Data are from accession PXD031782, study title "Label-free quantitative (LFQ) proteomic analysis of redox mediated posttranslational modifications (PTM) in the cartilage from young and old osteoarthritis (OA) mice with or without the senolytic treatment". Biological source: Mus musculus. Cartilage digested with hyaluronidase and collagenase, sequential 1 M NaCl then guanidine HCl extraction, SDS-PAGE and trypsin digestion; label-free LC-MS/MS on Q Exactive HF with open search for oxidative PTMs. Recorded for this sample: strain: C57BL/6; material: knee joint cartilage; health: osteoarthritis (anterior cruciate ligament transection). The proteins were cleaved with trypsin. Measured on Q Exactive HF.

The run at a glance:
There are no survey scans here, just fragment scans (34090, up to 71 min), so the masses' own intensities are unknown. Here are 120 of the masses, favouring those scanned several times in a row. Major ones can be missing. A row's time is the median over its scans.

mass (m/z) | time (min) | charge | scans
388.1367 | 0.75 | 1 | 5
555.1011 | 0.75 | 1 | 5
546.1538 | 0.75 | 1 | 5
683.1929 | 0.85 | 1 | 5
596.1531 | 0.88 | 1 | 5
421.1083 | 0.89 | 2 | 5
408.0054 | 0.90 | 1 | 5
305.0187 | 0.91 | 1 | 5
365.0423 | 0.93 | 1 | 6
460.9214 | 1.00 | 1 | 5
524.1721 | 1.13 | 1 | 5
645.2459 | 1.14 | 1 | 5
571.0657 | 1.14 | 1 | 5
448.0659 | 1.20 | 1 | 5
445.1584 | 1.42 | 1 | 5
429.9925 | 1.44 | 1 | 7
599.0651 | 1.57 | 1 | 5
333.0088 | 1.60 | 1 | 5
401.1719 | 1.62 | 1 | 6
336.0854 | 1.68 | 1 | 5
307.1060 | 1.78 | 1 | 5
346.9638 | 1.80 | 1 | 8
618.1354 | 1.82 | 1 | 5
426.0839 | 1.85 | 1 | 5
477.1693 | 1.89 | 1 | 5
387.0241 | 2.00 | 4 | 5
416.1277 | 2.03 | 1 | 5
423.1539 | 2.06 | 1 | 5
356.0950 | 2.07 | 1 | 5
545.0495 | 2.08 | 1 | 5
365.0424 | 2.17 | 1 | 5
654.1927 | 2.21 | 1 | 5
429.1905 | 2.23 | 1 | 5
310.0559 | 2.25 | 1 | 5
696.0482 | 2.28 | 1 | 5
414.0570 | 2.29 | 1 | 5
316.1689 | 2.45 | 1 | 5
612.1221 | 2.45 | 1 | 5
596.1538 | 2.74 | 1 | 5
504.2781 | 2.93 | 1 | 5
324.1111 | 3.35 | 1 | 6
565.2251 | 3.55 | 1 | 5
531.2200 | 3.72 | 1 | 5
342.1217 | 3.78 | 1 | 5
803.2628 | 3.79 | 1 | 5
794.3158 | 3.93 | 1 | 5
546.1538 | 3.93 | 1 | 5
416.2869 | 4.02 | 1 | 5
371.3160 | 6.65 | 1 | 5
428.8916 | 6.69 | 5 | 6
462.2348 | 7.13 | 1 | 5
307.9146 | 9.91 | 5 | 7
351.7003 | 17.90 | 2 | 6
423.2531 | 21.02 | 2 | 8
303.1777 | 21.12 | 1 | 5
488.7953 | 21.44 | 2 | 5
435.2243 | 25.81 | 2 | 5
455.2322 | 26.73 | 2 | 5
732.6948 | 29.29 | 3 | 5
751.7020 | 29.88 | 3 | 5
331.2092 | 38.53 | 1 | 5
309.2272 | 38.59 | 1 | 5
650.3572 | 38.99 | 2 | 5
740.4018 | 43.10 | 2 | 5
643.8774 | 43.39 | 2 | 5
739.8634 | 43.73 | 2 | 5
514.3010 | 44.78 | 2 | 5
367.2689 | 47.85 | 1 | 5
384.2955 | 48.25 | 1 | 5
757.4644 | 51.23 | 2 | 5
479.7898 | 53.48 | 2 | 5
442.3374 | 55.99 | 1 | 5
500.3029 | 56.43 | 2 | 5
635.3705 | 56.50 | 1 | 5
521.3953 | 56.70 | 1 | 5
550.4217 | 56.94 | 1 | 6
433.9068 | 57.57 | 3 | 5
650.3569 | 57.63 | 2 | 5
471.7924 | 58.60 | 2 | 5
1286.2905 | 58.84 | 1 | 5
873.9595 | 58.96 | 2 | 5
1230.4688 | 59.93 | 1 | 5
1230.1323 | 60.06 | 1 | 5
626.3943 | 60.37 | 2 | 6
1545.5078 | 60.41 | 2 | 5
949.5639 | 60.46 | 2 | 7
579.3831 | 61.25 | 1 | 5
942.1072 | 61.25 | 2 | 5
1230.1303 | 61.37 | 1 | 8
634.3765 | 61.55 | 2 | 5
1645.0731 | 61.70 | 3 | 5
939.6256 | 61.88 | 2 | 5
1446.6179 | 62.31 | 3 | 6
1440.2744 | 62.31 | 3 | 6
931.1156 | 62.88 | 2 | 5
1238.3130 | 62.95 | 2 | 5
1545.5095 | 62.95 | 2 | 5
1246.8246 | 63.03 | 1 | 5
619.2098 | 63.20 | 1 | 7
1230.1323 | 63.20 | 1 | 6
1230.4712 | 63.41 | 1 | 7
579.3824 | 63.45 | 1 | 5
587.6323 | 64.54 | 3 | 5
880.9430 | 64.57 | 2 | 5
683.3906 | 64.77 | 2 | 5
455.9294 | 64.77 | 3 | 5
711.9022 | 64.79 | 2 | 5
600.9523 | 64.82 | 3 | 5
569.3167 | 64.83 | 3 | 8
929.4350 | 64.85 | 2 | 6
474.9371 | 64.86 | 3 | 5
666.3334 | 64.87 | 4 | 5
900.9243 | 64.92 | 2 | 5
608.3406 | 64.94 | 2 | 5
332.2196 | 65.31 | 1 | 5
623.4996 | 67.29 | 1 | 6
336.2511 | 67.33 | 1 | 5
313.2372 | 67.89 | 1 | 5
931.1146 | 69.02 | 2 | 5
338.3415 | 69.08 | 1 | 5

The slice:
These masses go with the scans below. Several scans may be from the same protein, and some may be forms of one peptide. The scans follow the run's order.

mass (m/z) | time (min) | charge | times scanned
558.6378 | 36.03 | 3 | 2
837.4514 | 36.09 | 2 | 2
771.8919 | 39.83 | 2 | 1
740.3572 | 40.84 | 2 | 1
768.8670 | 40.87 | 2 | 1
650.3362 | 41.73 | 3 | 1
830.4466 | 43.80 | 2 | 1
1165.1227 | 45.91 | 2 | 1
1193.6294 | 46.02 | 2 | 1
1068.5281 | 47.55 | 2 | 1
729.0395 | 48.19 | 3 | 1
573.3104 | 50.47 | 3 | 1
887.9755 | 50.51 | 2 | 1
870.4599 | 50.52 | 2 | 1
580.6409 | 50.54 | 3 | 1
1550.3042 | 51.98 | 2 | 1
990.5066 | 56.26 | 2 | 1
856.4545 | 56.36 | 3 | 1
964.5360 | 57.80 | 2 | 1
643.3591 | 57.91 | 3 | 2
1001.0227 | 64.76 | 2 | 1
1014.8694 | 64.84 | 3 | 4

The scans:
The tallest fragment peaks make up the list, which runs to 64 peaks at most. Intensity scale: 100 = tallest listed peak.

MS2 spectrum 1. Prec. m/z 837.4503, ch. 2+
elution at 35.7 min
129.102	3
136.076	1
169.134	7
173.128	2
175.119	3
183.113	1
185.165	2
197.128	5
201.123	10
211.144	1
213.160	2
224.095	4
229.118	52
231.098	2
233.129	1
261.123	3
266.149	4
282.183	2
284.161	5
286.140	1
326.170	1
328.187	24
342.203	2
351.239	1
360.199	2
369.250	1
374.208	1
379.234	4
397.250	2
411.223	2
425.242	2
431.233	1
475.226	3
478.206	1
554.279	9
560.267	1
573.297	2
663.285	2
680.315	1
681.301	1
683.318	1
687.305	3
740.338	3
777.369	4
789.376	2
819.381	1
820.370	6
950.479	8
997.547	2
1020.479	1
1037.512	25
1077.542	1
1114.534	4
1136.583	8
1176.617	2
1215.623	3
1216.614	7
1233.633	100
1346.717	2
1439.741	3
Likeliest peptide: VEVLPVSLPGEH(cam)GQR (prob. 75%) or something unlisted (prob. 25%)
Protein: Fibronectin (Fn1, P11276), if the peptide is right
Interpreted peaks: y1 +R (175.12), y3 +GQ (360.20), y4 +H(cam) (554.28), y5 +E (683.32), y6 +G (740.34), y8 +LP (950.48), y9 +S (1037.51), y10 +V (1136.58), y11 +P (1233.63), y12 +L (1346.72), b2 +VE (229.12), b3 +V (328.19), y7-H2O (819.38), y7-NH3 (820.37), y9-NH3 (1020.48), y11-H2O (1215.62), y11-NH3 (1216.61), a2 (201.12), PV-CO internal (169.13), VL-CO internal (185.17), PV internal (197.13), LP internal (211.14), VL internal (213.16), PVS-H2O internal (266.15), PVS internal (284.16), EVL internal (342.20), PGEH(cam) internal (478.21), PGEH(cam)GQ internal (663.29)

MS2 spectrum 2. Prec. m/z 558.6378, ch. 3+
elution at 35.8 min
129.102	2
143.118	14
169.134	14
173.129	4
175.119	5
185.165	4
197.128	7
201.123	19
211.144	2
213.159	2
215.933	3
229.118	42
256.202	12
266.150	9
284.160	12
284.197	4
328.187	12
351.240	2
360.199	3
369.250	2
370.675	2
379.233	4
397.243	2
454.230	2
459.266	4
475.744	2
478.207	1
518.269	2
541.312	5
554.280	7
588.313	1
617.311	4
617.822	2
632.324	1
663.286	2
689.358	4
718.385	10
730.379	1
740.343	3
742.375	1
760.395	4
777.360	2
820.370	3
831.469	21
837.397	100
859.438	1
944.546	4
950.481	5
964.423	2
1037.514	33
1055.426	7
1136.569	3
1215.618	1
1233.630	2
Likeliest peptide: VEVLPVSLPGEH(cam)GQR (prob. 75%) or something unlisted (prob. 25%)
Protein: Fibronectin (Fn1, P11276), if the peptide is right
Interpreted peaks: y1 +R (175.12), y3 +GQ (360.20), y4 +H(cam) (554.28), y6 +GE (740.34), y6^2+ (370.68), y7 +P (837.40), y8 +L (950.48), y8^2+ (475.74), y9 +S (1037.51), y11 +PV (1233.63), b2 +VE (229.12), b3 +V (328.19), y7-NH3 (820.37), y11-H2O (1215.62), a2 (201.12), PV-CO internal (169.13), VL-CO internal (185.17), PV internal (197.13), LP internal (211.14), VL internal (213.16), PVS-H2O internal (266.15), PVS internal (284.16), LPVS internal (397.24), PGEH(cam) internal (478.21), PGEH(cam)GQ internal (663.29)

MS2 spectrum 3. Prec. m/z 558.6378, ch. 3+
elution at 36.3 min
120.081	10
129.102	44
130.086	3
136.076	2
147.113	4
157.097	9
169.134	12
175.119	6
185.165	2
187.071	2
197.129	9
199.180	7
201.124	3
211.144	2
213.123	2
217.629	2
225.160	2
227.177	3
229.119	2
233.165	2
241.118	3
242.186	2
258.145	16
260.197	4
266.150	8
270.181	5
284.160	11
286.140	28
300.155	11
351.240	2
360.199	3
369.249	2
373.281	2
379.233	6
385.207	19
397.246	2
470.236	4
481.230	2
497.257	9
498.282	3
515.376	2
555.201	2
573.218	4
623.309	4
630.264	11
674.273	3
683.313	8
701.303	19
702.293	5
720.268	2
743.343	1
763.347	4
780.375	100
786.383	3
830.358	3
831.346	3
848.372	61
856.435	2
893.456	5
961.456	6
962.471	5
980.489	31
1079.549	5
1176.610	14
Likeliest peptide: (cam)-VEVLPVSLPGEHGQR (prob. 90%)
Protein: Fibronectin (Fn1, P11276)
Interpreted peaks: y1 +R (175.12), y3 +GQ (360.20), y4 +H (497.26), y6 +GE (683.31), y7 +P (780.38), y8 +L (893.46), y9 +S (980.49), y10 +V (1079.55), y11 +P (1176.61), b1 +(cam)-V (157.10), b2 +E (286.14), b3 +V (385.21), y7-NH3 (763.35), y9-H2O (962.47), a1 (129.10), a2 (258.15), PV-CO internal (169.13), GE internal (187.07), PV internal (197.13), SL internal (201.12), LP internal (211.14), EV internal (229.12), PVS-H2O internal (266.15), PVS internal (284.16), LPVS internal (397.25)

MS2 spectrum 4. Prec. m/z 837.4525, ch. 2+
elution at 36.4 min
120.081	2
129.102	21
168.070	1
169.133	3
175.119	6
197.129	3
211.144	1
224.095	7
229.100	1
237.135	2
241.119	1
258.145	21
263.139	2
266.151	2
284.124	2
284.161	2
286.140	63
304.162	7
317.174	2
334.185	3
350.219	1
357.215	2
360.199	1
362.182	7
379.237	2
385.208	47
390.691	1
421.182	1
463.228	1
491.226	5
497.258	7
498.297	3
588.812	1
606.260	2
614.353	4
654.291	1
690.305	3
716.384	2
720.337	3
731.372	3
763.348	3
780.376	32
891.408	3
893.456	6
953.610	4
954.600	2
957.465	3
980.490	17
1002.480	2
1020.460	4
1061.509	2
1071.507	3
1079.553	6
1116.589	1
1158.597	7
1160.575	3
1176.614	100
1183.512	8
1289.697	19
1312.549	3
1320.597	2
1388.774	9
The same neutral mass as scan 3, in a different charge state and at about the same time. Recurring here: scan 3's y1, y3, y4, y7, y8, y9, y10 and y11.
Likeliest peptide: (cam)-VEVLPVSLPGEHGQR (prob. 70%) or something unlisted (prob. 30%)
Protein: Fibronectin (Fn1, P11276), if the peptide is right
Interpreted peaks: y1 +R (175.12), y3 +GQ (360.20), y4 +H (497.26), y7 +PGE (780.38), y7^2+ (390.69), y8 +L (893.46), y9 +S (980.49), y10 +V (1079.55), y11 +P (1176.61), y11^2+ (588.81), y12 +L (1289.70), y13 +V (1388.77), b2 +(cam)-VE (286.14), b3 +V (385.21), b4 +L (498.30), y7-NH3 (763.35), y11-H2O (1158.60), a1 (129.10), a2 (258.15), a3 (357.22), PV-CO internal (169.13), PV internal (197.13), LP internal (211.14), PVS-H2O internal (266.15), PGE internal (284.12), PVS internal (284.16), PGEH internal (421.18), PGEHGQ internal (606.26)

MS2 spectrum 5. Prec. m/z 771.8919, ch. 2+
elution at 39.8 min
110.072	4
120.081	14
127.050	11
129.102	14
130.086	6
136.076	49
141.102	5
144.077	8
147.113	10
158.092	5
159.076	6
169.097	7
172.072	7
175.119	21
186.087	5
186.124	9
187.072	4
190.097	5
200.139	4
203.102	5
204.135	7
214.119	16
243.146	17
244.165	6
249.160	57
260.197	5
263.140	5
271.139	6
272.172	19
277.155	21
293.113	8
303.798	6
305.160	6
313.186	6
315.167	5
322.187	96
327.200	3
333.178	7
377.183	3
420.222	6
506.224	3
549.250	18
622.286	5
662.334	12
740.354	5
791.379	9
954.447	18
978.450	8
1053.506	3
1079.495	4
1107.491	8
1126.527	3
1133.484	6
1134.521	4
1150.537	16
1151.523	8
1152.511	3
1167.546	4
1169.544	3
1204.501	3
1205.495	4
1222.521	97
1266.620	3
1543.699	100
Likeliest peptide: YIVNVYQ(deam)ISEEGK (prob. 99%)
Protein: Fibronectin (Fn1, P11276)
Interpreted peaks: y1 +K (147.11), y2 +G (204.14), y3 +E (333.18), y5 +SE (549.25), y6 +I (662.33), y7 +Q(deam) (791.38), y8 +Y (954.45), y9 +V (1053.51), y10 +N (1167.55), y11 +V (1266.62), b2 +YI (277.16), y1-H2O (129.10), y1-NH3 (130.09), y2-H2O (186.12), y3-H2O (315.17), y10-NH3 (1150.54), a2 (249.16), VNV internal (313.19), IVN internal (327.20), NVY internal (377.18), NVYQ(deam) internal (506.22), Y immonium (136.08)

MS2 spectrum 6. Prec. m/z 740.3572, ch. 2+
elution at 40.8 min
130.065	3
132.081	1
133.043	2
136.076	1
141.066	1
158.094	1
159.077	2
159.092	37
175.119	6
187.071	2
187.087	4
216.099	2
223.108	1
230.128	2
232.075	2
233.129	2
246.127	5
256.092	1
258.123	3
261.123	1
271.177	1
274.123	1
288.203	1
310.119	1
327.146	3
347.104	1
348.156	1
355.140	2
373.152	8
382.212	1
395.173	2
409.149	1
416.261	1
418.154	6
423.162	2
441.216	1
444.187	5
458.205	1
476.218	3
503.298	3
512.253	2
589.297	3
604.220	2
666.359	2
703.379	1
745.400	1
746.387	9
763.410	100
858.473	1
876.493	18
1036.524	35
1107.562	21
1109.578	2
Likeliest peptide: GEWAC(cam)IPYSQLR (prob. 99%)
Protein: Fibronectin (Fn1, P11276)
Interpreted peaks: y1 +R (175.12), y2 +L (288.20), y3 +Q (416.26), y4 +S (503.30), y5 +Y (666.36), y6 +P (763.41), y6^2+ (382.21), y7 +I (876.49), y8 +C(cam) (1036.52), y9 +A (1107.56), b2 +GE (187.07), b3 +W (373.15), b4 +A (444.19), b5 +C(cam) (604.22), y1-NH3 (158.09), y2-NH3 (271.18), y6-H2O (745.40), y6-NH3 (746.39), y7-H2O (858.47), b3-H2O (355.14), a2 (159.08), SQ internal (216.10), WA-CO internal (230.13), AC(cam) internal (232.08), PY-CO internal (233.13), C(cam)I-CO internal (246.13), WA internal (258.12), PY internal (261.12), C(cam)I internal (274.12), PYS internal (348.16), WAC(cam) internal (418.15), PYSQ internal (476.22), PYSQL internal (589.30), C(cam) immonium (133.04), Y immonium (136.08), W immonium (159.09)

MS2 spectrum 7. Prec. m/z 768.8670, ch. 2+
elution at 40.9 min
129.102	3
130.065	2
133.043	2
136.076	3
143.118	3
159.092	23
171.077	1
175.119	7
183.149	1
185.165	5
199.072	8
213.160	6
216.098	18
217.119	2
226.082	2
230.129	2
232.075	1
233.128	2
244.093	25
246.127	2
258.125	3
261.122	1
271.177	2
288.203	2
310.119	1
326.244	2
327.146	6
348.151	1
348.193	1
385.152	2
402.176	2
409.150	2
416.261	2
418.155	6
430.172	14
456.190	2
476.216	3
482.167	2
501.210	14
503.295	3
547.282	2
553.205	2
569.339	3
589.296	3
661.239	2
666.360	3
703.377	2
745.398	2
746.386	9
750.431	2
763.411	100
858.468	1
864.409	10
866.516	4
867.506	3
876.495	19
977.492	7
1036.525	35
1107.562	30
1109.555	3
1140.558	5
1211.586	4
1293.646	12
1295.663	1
Against scan 6, this peptide measures about 57.02 Da heavier. Shared peaks include scan 6's y2, y3, y4, y5, y6, y7, y8 and y9. Shifted by that mass: scan 6's b2 to 244.09, b3 to 430.17, b4 to 501.21, b5 to 661.24.
Likeliest peptide: (cam)-GEWAC(cam)IPYSQLR (prob. 75%) or something unlisted (prob. 25%)
Protein: Fibronectin (Fn1, P11276), if the peptide is right
Interpreted peaks: y1 +R (175.12), y2 +L (288.20), y3 +Q (416.26), y4 +S (503.30), y5 +Y (666.36), y6 +P (763.41), y7 +I (876.50), y8 +C(cam) (1036.53), y9 +A (1107.56), y10 +W (1293.65), b2 +(cam)-GE (244.09), b3 +W (430.17), b4 +A (501.21), b5 +C(cam) (661.24), y2-NH3 (271.18), y6-H2O (745.40), y6-NH3 (746.39), b2-H2O (226.08), a2 (216.10), a3 (402.18), WA-CO internal (230.13), AC(cam) internal (232.08), PY-CO internal (233.13), WA internal (258.13), PY internal (261.12), WAC(cam) internal (418.16), PYSQ internal (476.22), PYSQL internal (589.30), C(cam) immonium (133.04), Y immonium (136.08), W immonium (159.09)

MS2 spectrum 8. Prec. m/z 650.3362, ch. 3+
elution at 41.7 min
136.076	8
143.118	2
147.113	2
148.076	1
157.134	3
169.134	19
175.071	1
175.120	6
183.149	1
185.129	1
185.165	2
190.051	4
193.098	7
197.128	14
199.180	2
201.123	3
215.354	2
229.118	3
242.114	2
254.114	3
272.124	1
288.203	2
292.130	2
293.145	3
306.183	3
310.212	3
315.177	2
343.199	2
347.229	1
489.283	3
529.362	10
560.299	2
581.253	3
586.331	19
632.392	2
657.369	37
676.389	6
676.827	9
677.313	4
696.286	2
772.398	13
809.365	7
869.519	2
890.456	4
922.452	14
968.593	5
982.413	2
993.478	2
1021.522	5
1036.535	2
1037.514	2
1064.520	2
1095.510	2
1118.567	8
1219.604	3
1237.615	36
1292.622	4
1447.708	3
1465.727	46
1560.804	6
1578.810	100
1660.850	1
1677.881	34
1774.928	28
Likeliest peptide: SSPVIIDASTAIDAPSNLR plus a sodium ion in place of a proton (+21.982 Da), site not determined (prob. 90%)
Protein: Fibronectin (Fn1, P11276)
Interpreted peaks: y1 +R (175.12), y2 +L (288.20), y4 +SN (489.28), y5 +P (586.33), y6 +A (657.37), y7 +D (772.40), y13^2+ (676.83), y14 +I (1465.73), y15 +I (1578.81), y16 +V (1677.88), y17 +P (1774.93), b2 +SS (175.07), b3 +P (272.12), b10 (993.48), b11 +A (1064.52), b13 +ID (1292.62), y14-H2O (1447.71), y15-H2O (1560.80), y16-NH3 (1660.85), b3-H2O (254.11), a11 (1036.54), AI-CO internal (157.13), PV-CO internal (169.13), AI internal (185.13), PV internal (197.13), ID-CO internal (201.12), ID internal (229.12), PVI internal (310.21)

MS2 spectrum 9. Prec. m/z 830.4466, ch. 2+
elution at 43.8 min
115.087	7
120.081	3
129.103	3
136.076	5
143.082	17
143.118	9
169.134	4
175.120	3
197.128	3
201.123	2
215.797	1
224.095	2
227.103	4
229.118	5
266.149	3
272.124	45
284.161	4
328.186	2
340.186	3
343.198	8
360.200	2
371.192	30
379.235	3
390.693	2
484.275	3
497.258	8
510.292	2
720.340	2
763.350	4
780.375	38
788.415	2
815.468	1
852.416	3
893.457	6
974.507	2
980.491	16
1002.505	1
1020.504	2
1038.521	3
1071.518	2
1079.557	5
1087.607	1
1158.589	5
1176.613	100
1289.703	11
Relative to scan 3, this peptide measures about 14.01 Da lighter. Shared peaks include that scan's y1, y3, y4, y7, y8, y9, y10 and y11. Moved by the same mass: that scan's b1 to 143.08, b2 to 272.12, b3 to 371.19.
Likeliest peptide: (carb)-VEVLPVSLPGEHGQR (prob. 85%) or something unlisted (prob. 15%)
Protein: Fibronectin (Fn1, P11276)
Interpreted peaks: y1 +R (175.12), y3 +GQ (360.20), y4 +H (497.26), y7 +PGE (780.38), y7^2+ (390.69), y8 +L (893.46), y9 +S (980.49), y10 +V (1079.56), y11 +P (1176.61), y12 +L (1289.70), b1 +(carb)-V (143.08), b2 +E (272.12), b3 +V (371.19), b4 +L (484.28), y7-NH3 (763.35), a1 (115.09), a3 (343.20), PV-CO internal (169.13), PV internal (197.13), SL internal (201.12), EV internal (229.12), PVS-H2O internal (266.15), PVS internal (284.16)

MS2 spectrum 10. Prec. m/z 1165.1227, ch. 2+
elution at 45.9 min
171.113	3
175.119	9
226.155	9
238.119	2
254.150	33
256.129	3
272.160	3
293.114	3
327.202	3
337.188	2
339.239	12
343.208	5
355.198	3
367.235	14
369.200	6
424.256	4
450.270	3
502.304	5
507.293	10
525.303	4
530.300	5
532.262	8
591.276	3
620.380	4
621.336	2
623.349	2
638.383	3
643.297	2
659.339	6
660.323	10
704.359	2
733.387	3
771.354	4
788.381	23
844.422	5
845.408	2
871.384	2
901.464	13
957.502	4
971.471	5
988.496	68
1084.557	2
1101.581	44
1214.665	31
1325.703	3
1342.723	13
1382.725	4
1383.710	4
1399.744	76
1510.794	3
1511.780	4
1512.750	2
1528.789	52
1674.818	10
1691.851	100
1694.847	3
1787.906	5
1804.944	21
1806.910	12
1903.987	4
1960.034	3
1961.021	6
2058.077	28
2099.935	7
Likeliest peptide: GLTPGVIYEGQLISIQQYGHR (prob. 99%)
Protein: Fibronectin (Fn1, P11276)
Interpreted peaks: y1 +R (175.12), y3 +GH (369.20), y4 +Y (532.26), y5 +Q (660.32), y6 +Q (788.38), y7 +I (901.46), y8 +S (988.50), y9 +I (1101.58), y10 +L (1214.67), y11 +Q (1342.72), y12 +G (1399.74), y13 +E (1528.79), y14 +Y (1691.85), y15 +I (1804.94), y16 +V (1903.99), y18 +PG (2058.08), b2 +GL (171.11), b3 +T (272.16), b6 +PGV (525.30), b7 +I (638.38), y5-NH3 (643.30), y6-NH3 (771.35), y8-NH3 (971.47), y9-NH3 (1084.56), y11-NH3 (1325.70), y12-NH3 (1382.73), y14-NH3 (1674.82), y15-NH3 (1787.91), b3-H2O (254.15), b6-H2O (507.29), b7-H2O (620.38), TPG-H2O internal (238.12), TPG internal (256.13), YE internal (293.11), TPGV internal (355.20), PGVI internal (367.24), PGVIY internal (530.30), PGVIYE internal (659.34)

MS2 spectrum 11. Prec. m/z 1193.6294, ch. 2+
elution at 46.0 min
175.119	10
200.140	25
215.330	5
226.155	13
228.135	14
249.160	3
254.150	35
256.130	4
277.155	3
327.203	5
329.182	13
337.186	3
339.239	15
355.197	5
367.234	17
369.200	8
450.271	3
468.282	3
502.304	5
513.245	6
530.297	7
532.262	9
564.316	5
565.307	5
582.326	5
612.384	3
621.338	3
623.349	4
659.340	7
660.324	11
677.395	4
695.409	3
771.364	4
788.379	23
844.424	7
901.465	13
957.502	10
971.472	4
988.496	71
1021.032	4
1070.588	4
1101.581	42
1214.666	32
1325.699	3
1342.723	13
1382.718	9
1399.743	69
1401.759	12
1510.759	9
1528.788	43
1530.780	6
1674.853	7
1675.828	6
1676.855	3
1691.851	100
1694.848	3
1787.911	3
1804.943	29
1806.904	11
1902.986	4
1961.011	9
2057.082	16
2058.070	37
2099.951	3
Likeliest peptide: (cam)-GLTPGVIYEGQLISIQQYGHR (prob. 50%) or something unlisted (prob. 50%)
Protein: Fibronectin (Fn1, P11276), if the peptide is right
Interpreted peaks: y1 +R (175.12), y3 +GH (369.20), y4 +Y (532.26), y5 +Q (660.32), y6 +Q (788.38), y7 +I (901.47), y8 +S (988.50), y9 +I (1101.58), y10 +L (1214.67), y11 +Q (1342.72), y12 +G (1399.74), y13 +E (1528.79), y14 +Y (1691.85), y15 +I (1804.94), y17 +GV (1961.01), y18 +P (2058.07), b2 +(cam)-GL (228.14), b3 +T (329.18), b6 +PGV (582.33), b7 +I (695.41), y8-NH3 (971.47), y11-NH3 (1325.70), y12-NH3 (1382.72), y15-NH3 (1787.91), y18-NH3^2+ (1021.03), b6-H2O (564.32), b7-H2O (677.40), b19-H2O (2057.08), a2 (200.14), IY-CO internal (249.16), PGV internal (254.15), TPG internal (256.13), IY internal (277.16), TPGV internal (355.20), PGVI internal (367.23), PGVIY internal (530.30), PGVIYE internal (659.34)

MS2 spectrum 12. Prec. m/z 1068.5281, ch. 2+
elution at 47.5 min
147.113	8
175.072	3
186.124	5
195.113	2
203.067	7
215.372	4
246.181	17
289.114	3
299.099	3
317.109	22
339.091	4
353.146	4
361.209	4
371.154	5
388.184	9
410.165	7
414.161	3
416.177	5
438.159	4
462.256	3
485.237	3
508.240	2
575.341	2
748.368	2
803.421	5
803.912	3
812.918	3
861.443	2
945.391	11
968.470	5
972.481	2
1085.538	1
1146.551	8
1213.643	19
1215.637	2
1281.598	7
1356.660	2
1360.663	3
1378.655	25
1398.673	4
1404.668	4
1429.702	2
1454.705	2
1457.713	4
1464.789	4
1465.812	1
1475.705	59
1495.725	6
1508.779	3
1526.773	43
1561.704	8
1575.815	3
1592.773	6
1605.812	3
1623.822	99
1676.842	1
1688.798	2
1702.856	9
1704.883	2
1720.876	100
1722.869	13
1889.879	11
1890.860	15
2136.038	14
Likeliest peptide: SDNVPPPTDLQFVELTDVK and a sodium ion in place of a proton (+21.982 Da), position not fixed by the fragments (prob. 90%)
Protein: Fibronectin (Fn1, P11276)
Interpreted peaks: y1 +K (147.11), y2 +V (246.18), y3 +D (361.21), y4 +T (462.26), y5 +L (575.34), y13 (1526.77), y14 +P (1623.82), y15 +P (1720.88), b2 +SD (203.07), b3 +N (317.11), b4 +V (416.18), b9 (945.39), b14 (1561.70), b17 +LTD (1890.86), y14-H2O (1605.81), y15-H2O (1702.86), b3-H2O (299.10), a2 (175.07), a3 (289.11), a4 (388.18), precursor (2136.04), PP internal (195.11)

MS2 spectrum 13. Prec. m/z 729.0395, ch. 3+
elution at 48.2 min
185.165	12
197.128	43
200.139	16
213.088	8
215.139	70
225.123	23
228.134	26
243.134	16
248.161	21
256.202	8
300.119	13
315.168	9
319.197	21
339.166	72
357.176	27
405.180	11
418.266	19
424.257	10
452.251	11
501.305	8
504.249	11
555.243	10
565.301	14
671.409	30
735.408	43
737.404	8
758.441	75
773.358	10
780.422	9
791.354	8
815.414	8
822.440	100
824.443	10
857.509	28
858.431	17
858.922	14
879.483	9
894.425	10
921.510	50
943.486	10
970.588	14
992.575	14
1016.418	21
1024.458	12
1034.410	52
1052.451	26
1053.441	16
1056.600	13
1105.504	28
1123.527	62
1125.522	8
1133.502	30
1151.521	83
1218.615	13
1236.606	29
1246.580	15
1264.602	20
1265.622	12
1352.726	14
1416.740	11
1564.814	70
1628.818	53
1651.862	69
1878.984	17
Likeliest peptide: EINLSPDSSSVIVSGLM(ox)VATK with a sodium ion in place of a proton (+21.982 Da); the site is not settled (prob. 90%)
Protein: Fibronectin (Fn1, P11276)
Interpreted peaks: y2 +TK (248.16), y3 +A (319.20), y4 +V (418.27), y5 +M(ox) (565.30), y7 +GL (735.41), y8 +S (822.44), y9 +V (921.51), y16 (1628.82), y17^2+ +S (858.43), b2 +EI (243.13), b3 +N (357.18), b7 (791.35), b10 +SSS (1052.45), b11 +V (1151.52), b12 +I (1264.60), y5-CH4SO (501.31), y7-CH4SO (671.41), y8-CH4SO (758.44), y9-CH4SO (857.51), y10-CH4SO (970.59), y16-CH4SO (1564.81), y17-CH4SO (1651.86), y19-CH4SO (1878.98), b2-H2O (225.12), b3-H2O (339.17), b4-H2O (452.25), b11-H2O (1133.50), a2 (215.14), a10 (1024.46), a11 (1123.53), a12 (1236.61), IN-CO internal (200.14), IN internal (228.13), NLS internal (315.17), SGLM(ox) internal (405.18)

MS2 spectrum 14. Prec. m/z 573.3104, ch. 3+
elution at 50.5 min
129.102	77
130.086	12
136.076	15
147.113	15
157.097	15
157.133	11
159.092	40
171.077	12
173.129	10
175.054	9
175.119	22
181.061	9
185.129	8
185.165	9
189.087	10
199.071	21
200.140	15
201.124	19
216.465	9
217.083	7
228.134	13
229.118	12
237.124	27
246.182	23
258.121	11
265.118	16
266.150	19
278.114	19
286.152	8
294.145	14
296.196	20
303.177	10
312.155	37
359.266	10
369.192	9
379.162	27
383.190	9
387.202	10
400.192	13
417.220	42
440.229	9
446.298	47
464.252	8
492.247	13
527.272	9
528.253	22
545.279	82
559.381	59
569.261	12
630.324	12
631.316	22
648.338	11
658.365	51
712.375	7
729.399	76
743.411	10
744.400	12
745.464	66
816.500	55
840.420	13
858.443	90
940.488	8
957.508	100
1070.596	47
Likeliest peptide: GVTYNIIVEALQNQR (prob. 99%)
Protein: Fibronectin (Fn1, P11276)
Interpreted peaks: y1 +R (175.12), y2 +Q (303.18), y3 +N (417.22), y4 +Q (545.28), y5 +L (658.37), y6 +A (729.40), y7 +E (858.44), y8 +V (957.51), y9 +I (1070.60), b2 +GV (157.10), b6 (648.34), y2-NH3 (286.15), y3-NH3 (400.19), y4-H2O (527.27), y4-NH3 (528.25), y6-NH3 (712.38), y8-NH3 (940.49), b6-H2O (630.32), b7-H2O (743.41), a2 (129.10), AL-CO internal (157.13), VT-CO internal (173.13), AL internal (185.13), NI-CO internal (200.14), VT internal (201.12), NI internal (228.13), VE internal (229.12), TY-CO internal (237.12), TY internal (265.12), YN internal (278.11), TYN internal (379.16), TYNI internal (492.25), Y immonium (136.08)

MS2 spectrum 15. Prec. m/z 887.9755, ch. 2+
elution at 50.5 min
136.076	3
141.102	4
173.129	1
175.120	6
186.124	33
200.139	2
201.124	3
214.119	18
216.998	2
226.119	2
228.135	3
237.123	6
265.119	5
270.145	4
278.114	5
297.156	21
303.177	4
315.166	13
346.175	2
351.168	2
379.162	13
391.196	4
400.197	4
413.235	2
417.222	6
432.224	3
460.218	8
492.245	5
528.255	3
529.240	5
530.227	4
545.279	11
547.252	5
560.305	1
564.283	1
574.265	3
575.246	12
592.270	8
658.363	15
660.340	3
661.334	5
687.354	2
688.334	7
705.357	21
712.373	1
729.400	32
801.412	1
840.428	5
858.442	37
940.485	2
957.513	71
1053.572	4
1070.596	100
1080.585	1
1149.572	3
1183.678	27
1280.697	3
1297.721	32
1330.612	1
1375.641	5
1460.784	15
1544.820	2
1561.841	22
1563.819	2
Likeliest peptide: (cam)-GVTYNIIVEALQNQR (prob. 40%) or something unlisted (prob. 60%)
Protein: Fibronectin (Fn1, P11276), if the peptide is right
Interpreted peaks: y1 +R (175.12), y2 +Q (303.18), y3 +N (417.22), y4 +Q (545.28), y5 +L (658.36), y6 +A (729.40), y7 +E (858.44), y8 +V (957.51), y9 +I (1070.60), y10 +I (1183.68), y11 +N (1297.72), y12 +Y (1460.78), y13 +T (1561.84), b2 +(cam)-GV (214.12), b3 +T (315.17), b5 +YN (592.27), b6 +I (705.36), y3-NH3 (400.20), y4-NH3 (528.26), y6-NH3 (712.37), y7-H2O (840.43), y8-NH3 (940.49), y9-NH3 (1053.57), y11-NH3 (1280.70), y13-NH3 (1544.82), b3-H2O (297.16), b4-H2O (460.22), b5-H2O (574.27), b5-NH3 (575.25), b6-NH3 (688.33), b7-NH3 (801.41), a2 (186.12), VT-CO internal (173.13), NI-CO internal (200.14), VT internal (201.12), NI internal (228.14), TY-CO internal (237.12), TY internal (265.12), YN internal (278.11), TYN internal (379.16), YNI internal (391.20), TYNI internal (492.25), Y immonium (136.08)

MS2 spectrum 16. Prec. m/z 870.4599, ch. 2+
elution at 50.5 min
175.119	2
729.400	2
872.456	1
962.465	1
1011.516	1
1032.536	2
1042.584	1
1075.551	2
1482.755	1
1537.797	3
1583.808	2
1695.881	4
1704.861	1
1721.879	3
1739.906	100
Likeliest peptide: GVTYNIIVEALQNQR with a sodium ion in place of a proton (+21.982 Da) (unlocalised) (prob. 40%) or something unlisted (prob. 60%)
Protein: Fibronectin (Fn1, P11276), if the peptide is right
Interpreted peaks: y1 +R (175.12), y6 (729.40), y12 (1482.76), y13 +T (1583.81), b9 (1011.52), y8-NH3 (962.47), y9-NH3 (1075.55), precursor (1739.91)

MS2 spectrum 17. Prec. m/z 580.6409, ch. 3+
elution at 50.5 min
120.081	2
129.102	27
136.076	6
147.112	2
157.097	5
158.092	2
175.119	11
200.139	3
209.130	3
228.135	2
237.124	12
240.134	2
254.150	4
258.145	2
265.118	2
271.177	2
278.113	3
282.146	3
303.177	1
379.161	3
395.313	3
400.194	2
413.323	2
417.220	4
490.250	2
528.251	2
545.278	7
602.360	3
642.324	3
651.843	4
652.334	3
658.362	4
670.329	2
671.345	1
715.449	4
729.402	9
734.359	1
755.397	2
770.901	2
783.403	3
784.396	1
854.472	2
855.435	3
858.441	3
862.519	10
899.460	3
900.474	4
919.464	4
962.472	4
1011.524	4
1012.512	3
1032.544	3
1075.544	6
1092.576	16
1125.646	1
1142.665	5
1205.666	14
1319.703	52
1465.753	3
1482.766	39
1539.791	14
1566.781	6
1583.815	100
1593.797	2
Relative to scan 14, this peptide measures about 21.99 Da heavier. The peaks in common include scan 14's b2, y1, y2, y3, y4, y5 and y6. Moved by the same mass: scan 14's y9 to 1092.58.
Likeliest peptide: GVTYNIIVEALQNQR plus a sodium ion in place of a proton (+21.982 Da), site not determined (prob. 90%)
Protein: Fibronectin (Fn1, P11276)
Interpreted peaks: y1 +R (175.12), y2 +Q (303.18), y3 +N (417.22), y4 +Q (545.28), y5 +L (658.36), y6 +A (729.40), y8^2+ +VE(na) (490.25), y9 +I (1092.58), y10 +I (1205.67), y11 +N (1319.70), y12 +Y (1482.77), y13 +T (1583.82), b2 +GV (157.10), b3 +T (258.15), y1-NH3 (158.09), y3-NH3 (400.19), y4-NH3 (528.25), y8-NH3 (962.47), y9-NH3 (1075.54), y11-NH3^2+ (651.84), y13-NH3 (1566.78), y13-H2O^2+ (783.40), b3-H2O (240.13), a2 (129.10), NI-CO internal (200.14), NI internal (228.14), TY-CO internal (237.12), TY internal (265.12), YN internal (278.11), TYN internal (379.16), Y immonium (136.08)

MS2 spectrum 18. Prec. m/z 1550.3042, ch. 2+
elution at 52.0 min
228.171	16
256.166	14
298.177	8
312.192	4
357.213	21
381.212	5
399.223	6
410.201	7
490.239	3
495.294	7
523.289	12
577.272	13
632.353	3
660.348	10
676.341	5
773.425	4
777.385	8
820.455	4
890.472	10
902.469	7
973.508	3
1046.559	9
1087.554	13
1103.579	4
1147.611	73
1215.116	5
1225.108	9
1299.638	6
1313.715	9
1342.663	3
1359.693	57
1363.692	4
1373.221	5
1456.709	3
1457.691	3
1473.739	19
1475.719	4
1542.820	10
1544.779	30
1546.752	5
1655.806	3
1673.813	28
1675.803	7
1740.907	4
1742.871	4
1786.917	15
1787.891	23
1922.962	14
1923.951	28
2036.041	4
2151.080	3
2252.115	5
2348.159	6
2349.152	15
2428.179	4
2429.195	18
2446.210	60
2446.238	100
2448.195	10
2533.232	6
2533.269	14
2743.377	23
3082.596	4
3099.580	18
Likeliest peptide: (cam)-VVTPLSPPTNLHLEANPDTGVLTVSWER (prob. 75%) or something unlisted (prob. 25%)
Protein: Fibronectin (Fn1, P11276), if the peptide is right
Interpreted peaks: y3 +WER (490.24), y4 +S (577.27), y5 +V (676.34), y6 +T (777.39), y7 +L (890.47), y9 +GV (1046.56), y10 +T (1147.61), y12 +PD (1359.69), y13 +N (1473.74), y14 +A (1544.78), y15 +E (1673.81), y16 +L (1786.92), y17 +H (1923.95), y19 +NL (2151.08), y20 +T (2252.12), y21 +P (2349.15), y22 +P (2446.24), y23 +S (2533.27), y25 +PL (2743.38), b2 +(cam)-VV (256.17), b3 +T (357.21), b12 (1313.72), b16 (1740.91), y12-NH3 (1342.66), y13-NH3 (1456.71), y15-H2O (1655.81), y22-NH3 (2429.20), y22-NH3^2+ (1215.12), y25-NH3^2+ (1363.69), b19-H2O (2036.04), a2 (228.17), VTP internal (298.18), TPL internal (312.19), TPLS internal (399.22), PPTN internal (410.20), PPTNL internal (523.29), PPTNLH internal (660.35)

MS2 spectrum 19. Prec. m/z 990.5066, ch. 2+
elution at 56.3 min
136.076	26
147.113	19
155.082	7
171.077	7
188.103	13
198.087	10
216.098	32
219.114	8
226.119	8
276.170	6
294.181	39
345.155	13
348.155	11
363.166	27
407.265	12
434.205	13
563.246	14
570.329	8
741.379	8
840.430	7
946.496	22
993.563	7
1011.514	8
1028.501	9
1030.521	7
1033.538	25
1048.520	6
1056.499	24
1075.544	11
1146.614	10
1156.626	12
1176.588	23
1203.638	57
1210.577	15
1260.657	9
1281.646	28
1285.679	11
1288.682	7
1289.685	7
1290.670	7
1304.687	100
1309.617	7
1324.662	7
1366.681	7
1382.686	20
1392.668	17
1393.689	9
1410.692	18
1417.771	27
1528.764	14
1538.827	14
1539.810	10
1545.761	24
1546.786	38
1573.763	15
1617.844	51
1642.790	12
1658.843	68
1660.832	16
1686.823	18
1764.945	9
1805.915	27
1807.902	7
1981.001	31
Likeliest peptide: no reliable match

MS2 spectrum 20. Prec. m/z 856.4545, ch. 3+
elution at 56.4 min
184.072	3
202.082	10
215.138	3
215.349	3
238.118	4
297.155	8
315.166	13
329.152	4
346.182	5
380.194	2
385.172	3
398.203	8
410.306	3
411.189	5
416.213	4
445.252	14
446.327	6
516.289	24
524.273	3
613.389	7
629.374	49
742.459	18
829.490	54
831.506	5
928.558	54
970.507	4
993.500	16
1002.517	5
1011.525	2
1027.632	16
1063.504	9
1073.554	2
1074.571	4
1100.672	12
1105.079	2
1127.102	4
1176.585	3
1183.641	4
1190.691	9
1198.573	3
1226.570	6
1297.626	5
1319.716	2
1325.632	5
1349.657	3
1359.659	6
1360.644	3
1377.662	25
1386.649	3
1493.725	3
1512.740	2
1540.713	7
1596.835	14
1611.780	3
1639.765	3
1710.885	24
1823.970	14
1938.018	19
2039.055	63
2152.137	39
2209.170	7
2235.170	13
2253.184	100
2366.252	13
Likeliest peptide: NSITLTNLNPGTEYVVSIIAVNGR + a sodium ion in place of a proton (+21.982 Da) (site open) (prob. 90%)
Protein: Fibronectin (Fn1, P11276)
Interpreted peaks: y3 +NGR (346.18), y4 +V (445.25), y5 +A (516.29), y6 +I (629.37), y7 +I (742.46), y8 +S (829.49), y9 +V (928.56), y10 +V (1027.63), y11 +Y (1190.69), y15 (1596.84), y16 +N (1710.89), y17 +L (1823.97), y18 +N (1938.02), y19 +T (2039.06), y20 +L (2152.14), y21 +T (2253.18), y21^2+ (1127.10), y22 +I (2366.25), y22^2+ (1183.64), b2 +NS (202.08), b3 +I (315.17), b4 +T (416.21), b13 (1377.66), b14 +Y (1540.71), y19-NH3^2+ (1011.53), y21-H2O (2235.17), b2-H2O (184.07), b3-H2O (297.16), b4-H2O (398.20), b13-H2O (1359.66), b13-NH3 (1360.64), a14 (1512.74), IT internal (215.14)

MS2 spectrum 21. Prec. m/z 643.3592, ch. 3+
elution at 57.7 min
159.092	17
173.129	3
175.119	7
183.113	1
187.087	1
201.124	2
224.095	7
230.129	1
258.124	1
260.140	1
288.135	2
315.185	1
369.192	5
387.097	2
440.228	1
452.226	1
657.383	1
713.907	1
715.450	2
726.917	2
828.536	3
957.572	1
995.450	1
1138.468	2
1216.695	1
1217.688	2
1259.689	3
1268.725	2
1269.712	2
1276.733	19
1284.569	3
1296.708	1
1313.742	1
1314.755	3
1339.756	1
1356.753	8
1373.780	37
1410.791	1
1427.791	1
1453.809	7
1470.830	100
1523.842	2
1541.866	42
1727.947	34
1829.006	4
Likeliest peptide: VTWAPPPSIELTNLLVR, carrying a sodium ion in place of a proton (+21.982 Da) at an undetermined site (prob. 90%)
Protein: Fibronectin (Fn1, P11276)
Interpreted peaks: y1 +R (175.12), y6 (715.45), y7 +L (828.54), y11 (1276.73), y12 +P (1373.78), y13 +P (1470.83), y14 +A (1541.87), y15 +W (1727.95), y16 +T (1829.01), b2 +VT (201.12), y11-NH3 (1259.69), y12-NH3 (1356.75), y13-NH3 (1453.81), y13-H2O^2+ (726.92), b2-H2O (183.11), b3-H2O (369.19), b4-H2O (440.23), a2 (173.13), WA-CO internal (230.13), WA internal (258.12), TW-CO internal (260.14), TW internal (288.14), WAPP internal (452.23), W immonium (159.09)

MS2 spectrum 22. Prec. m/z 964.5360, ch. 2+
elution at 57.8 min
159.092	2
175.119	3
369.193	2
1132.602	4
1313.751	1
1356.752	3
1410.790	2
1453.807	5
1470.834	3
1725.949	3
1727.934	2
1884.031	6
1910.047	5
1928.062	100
Likeliest peptide: VTWAPPPSIELTNLLVR and a sodium ion in place of a proton (+21.982 Da), position not fixed by the fragments (prob. 40%) or something unlisted (prob. 60%)
Protein: Fibronectin (Fn1, P11276), if the peptide is right
Interpreted peaks: y1 +R (175.12), y13 (1470.83), y15 +WA (1727.93), y12-NH3 (1356.75), y13-NH3 (1453.81), b3-H2O (369.19), precursor (1928.06), W immonium (159.09)

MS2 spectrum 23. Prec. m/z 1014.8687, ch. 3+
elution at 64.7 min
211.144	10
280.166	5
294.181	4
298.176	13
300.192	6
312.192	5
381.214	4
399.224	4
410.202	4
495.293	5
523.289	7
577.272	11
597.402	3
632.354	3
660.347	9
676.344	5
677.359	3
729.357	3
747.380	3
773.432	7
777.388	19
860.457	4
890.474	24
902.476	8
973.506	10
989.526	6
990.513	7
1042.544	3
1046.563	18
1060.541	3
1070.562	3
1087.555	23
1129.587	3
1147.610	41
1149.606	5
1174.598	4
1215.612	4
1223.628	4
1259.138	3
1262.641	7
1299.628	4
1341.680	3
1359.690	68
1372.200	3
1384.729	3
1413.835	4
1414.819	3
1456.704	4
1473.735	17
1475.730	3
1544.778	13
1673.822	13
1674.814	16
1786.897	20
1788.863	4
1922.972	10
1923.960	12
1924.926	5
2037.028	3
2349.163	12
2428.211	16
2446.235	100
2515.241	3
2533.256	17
Likeliest peptide: VVTPLSPPTNLHLEANPDTGVLTVSWER (prob. 99%)
Protein: Fibronectin (Fn1, P11276)
Interpreted peaks: y4 (577.27), y5 +V (676.34), y6 +T (777.39), y7 +L (890.47), y9 +GV (1046.56), y10 +T (1147.61), y11 +D (1262.64), y12 +P (1359.69), y13 +N (1473.74), y14 +A (1544.78), y15 +E (1673.82), y16 +L (1786.90), y17 +H (1923.96), y18 +L (2037.03), y21 +PTN (2349.16), y22 +P (2446.24), y22^2+ (1223.63), y23 +S (2533.26), y25^2+ +PL (1372.20), b3 +VVT (300.19), y10-H2O (1129.59), y12-H2O (1341.68), y13-NH3 (1456.70), y22-H2O (2428.21), y23-H2O (2515.24), b19-NH3^2+ (990.51), PL internal (211.14), VTP-H2O internal (280.17), TPL-H2O internal (294.18), VTP internal (298.18), TPL internal (312.19), TPLS internal (399.22), PPTN internal (410.20), PPTNL internal (523.29), PPTNLH internal (660.35), y15 isotope (1674.81)

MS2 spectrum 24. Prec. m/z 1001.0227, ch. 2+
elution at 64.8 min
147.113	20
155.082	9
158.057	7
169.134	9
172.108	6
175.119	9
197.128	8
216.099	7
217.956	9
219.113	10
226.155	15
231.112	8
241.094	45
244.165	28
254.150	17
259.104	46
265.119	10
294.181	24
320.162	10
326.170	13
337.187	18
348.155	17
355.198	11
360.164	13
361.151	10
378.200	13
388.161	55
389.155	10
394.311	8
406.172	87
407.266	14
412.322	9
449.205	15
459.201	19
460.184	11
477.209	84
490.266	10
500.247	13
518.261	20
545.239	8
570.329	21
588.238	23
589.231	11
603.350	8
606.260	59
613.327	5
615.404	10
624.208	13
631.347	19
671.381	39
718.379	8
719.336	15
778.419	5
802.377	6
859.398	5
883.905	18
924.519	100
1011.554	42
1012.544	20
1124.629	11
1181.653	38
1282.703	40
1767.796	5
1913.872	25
Likeliest peptide: (carb)-NTFAEITGLSPGVTYLFK (prob. 85%) or something unlisted (prob. 15%)
Protein: Fibronectin (Fn1, P11276)
Interpreted peaks: y1 +K (147.11), y2 +F (294.18), y3 +L (407.27), y4 +Y (570.33), y5 +T (671.38), y8 +PGV (924.52), y9 +S (1011.55), y10 +L (1124.63), y11 +G (1181.65), y12 +T (1282.70), b1 +(carb)-N (158.06), b2 +T (259.10), b3 +F (406.17), b4 +A (477.21), b6 +EI (719.34), b2-H2O (241.09), b3-H2O (388.16), b4-H2O (459.20), b4-NH3 (460.18), b5-H2O (588.24), b5-NH3 (589.23), b7-H2O (802.38), b8-H2O (859.40), a2 (231.11), PG internal (155.08), FA internal (219.11), PGV internal (254.15), TY internal (265.12), TFA internal (320.16), FAE internal (348.16), GLSP internal (355.20), TYL internal (378.20), TFAE internal (449.21), PGVTY internal (518.26), PGVTYL internal (631.35)

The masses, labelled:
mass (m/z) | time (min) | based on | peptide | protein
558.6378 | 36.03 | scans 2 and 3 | (cam)-VEVLPVSLPGEHGQR | Fn1
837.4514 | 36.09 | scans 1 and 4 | VEVLPVSLPGEH(cam)GQR (uncertain) | Fn1, if the peptide is right
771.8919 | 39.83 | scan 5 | YIVNVYQ(deam)ISEEGK | Fn1
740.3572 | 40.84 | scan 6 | GEWAC(cam)IPYSQLR | Fn1
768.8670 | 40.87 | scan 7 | (cam)-GEWAC(cam)IPYSQLR (uncertain) | Fn1, if the peptide is right
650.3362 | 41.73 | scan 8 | SSPVIIDASTAIDAPSNLR, carrying a sodium ion in place of a proton (+21.982 Da) at an undetermined site | Fn1
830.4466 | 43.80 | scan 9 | (carb)-VEVLPVSLPGEHGQR | Fn1
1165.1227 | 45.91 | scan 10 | GLTPGVIYEGQLISIQQYGHR | Fn1
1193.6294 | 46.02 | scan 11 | (cam)-GLTPGVIYEGQLISIQQYGHR (only a guess) | Fn1, if the peptide is right
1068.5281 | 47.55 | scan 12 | SDNVPPPTDLQFVELTDVK, carrying a sodium ion in place of a proton (+21.982 Da) at an undetermined site | Fn1
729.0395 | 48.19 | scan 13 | EINLSPDSSSVIVSGLM(ox)VATK plus a sodium ion in place of a proton (+21.982 Da), site not determined | Fn1
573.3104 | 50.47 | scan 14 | GVTYNIIVEALQNQR | Fn1
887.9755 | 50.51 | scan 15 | (cam)-GVTYNIIVEALQNQR (only a guess) | Fn1, if the peptide is right
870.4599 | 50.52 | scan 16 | GVTYNIIVEALQNQR with a sodium ion in place of a proton (+21.982 Da) (unlocalised) (only a guess) | Fn1, if the peptide is right
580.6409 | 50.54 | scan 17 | GVTYNIIVEALQNQR + a sodium ion in place of a proton (+21.982 Da) (site open) | Fn1
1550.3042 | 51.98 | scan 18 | (cam)-VVTPLSPPTNLHLEANPDTGVLTVSWER (uncertain) | Fn1, if the peptide is right
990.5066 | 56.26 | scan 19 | unassigned | -
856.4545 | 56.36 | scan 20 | NSITLTNLNPGTEYVVSIIAVNGR + a sodium ion in place of a proton (+21.982 Da) (site open) | Fn1
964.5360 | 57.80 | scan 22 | VTWAPPPSIELTNLLVR and a sodium ion in place of a proton (+21.982 Da), position not fixed by the fragments (only a guess) | Fn1, if the peptide is right
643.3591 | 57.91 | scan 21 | VTWAPPPSIELTNLLVR plus a sodium ion in place of a proton (+21.982 Da), site not determined | Fn1
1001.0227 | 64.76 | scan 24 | (carb)-NTFAEITGLSPGVTYLFK | Fn1
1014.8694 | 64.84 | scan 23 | VVTPLSPPTNLHLEANPDTGVLTVSWER | Fn1

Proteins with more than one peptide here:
- Scans 3, 5, 6, 8, 9, 10, 12, 13, 14, 17, 20, 21, 23 and 24: 12 peptides of Fibronectin (Fn1, P11276). These scans cover residues 504-515, 670-690, 785-797, 903-921, 938-952, 958-975, 1169-1196, 1375-1391, 1501-1524, 1857-1877, 1982-2000 and 2255-2269 of its 2477 residues. Scans 1, 2, 4, 7, 11, 15, 16, 18 and 22 may belong here too.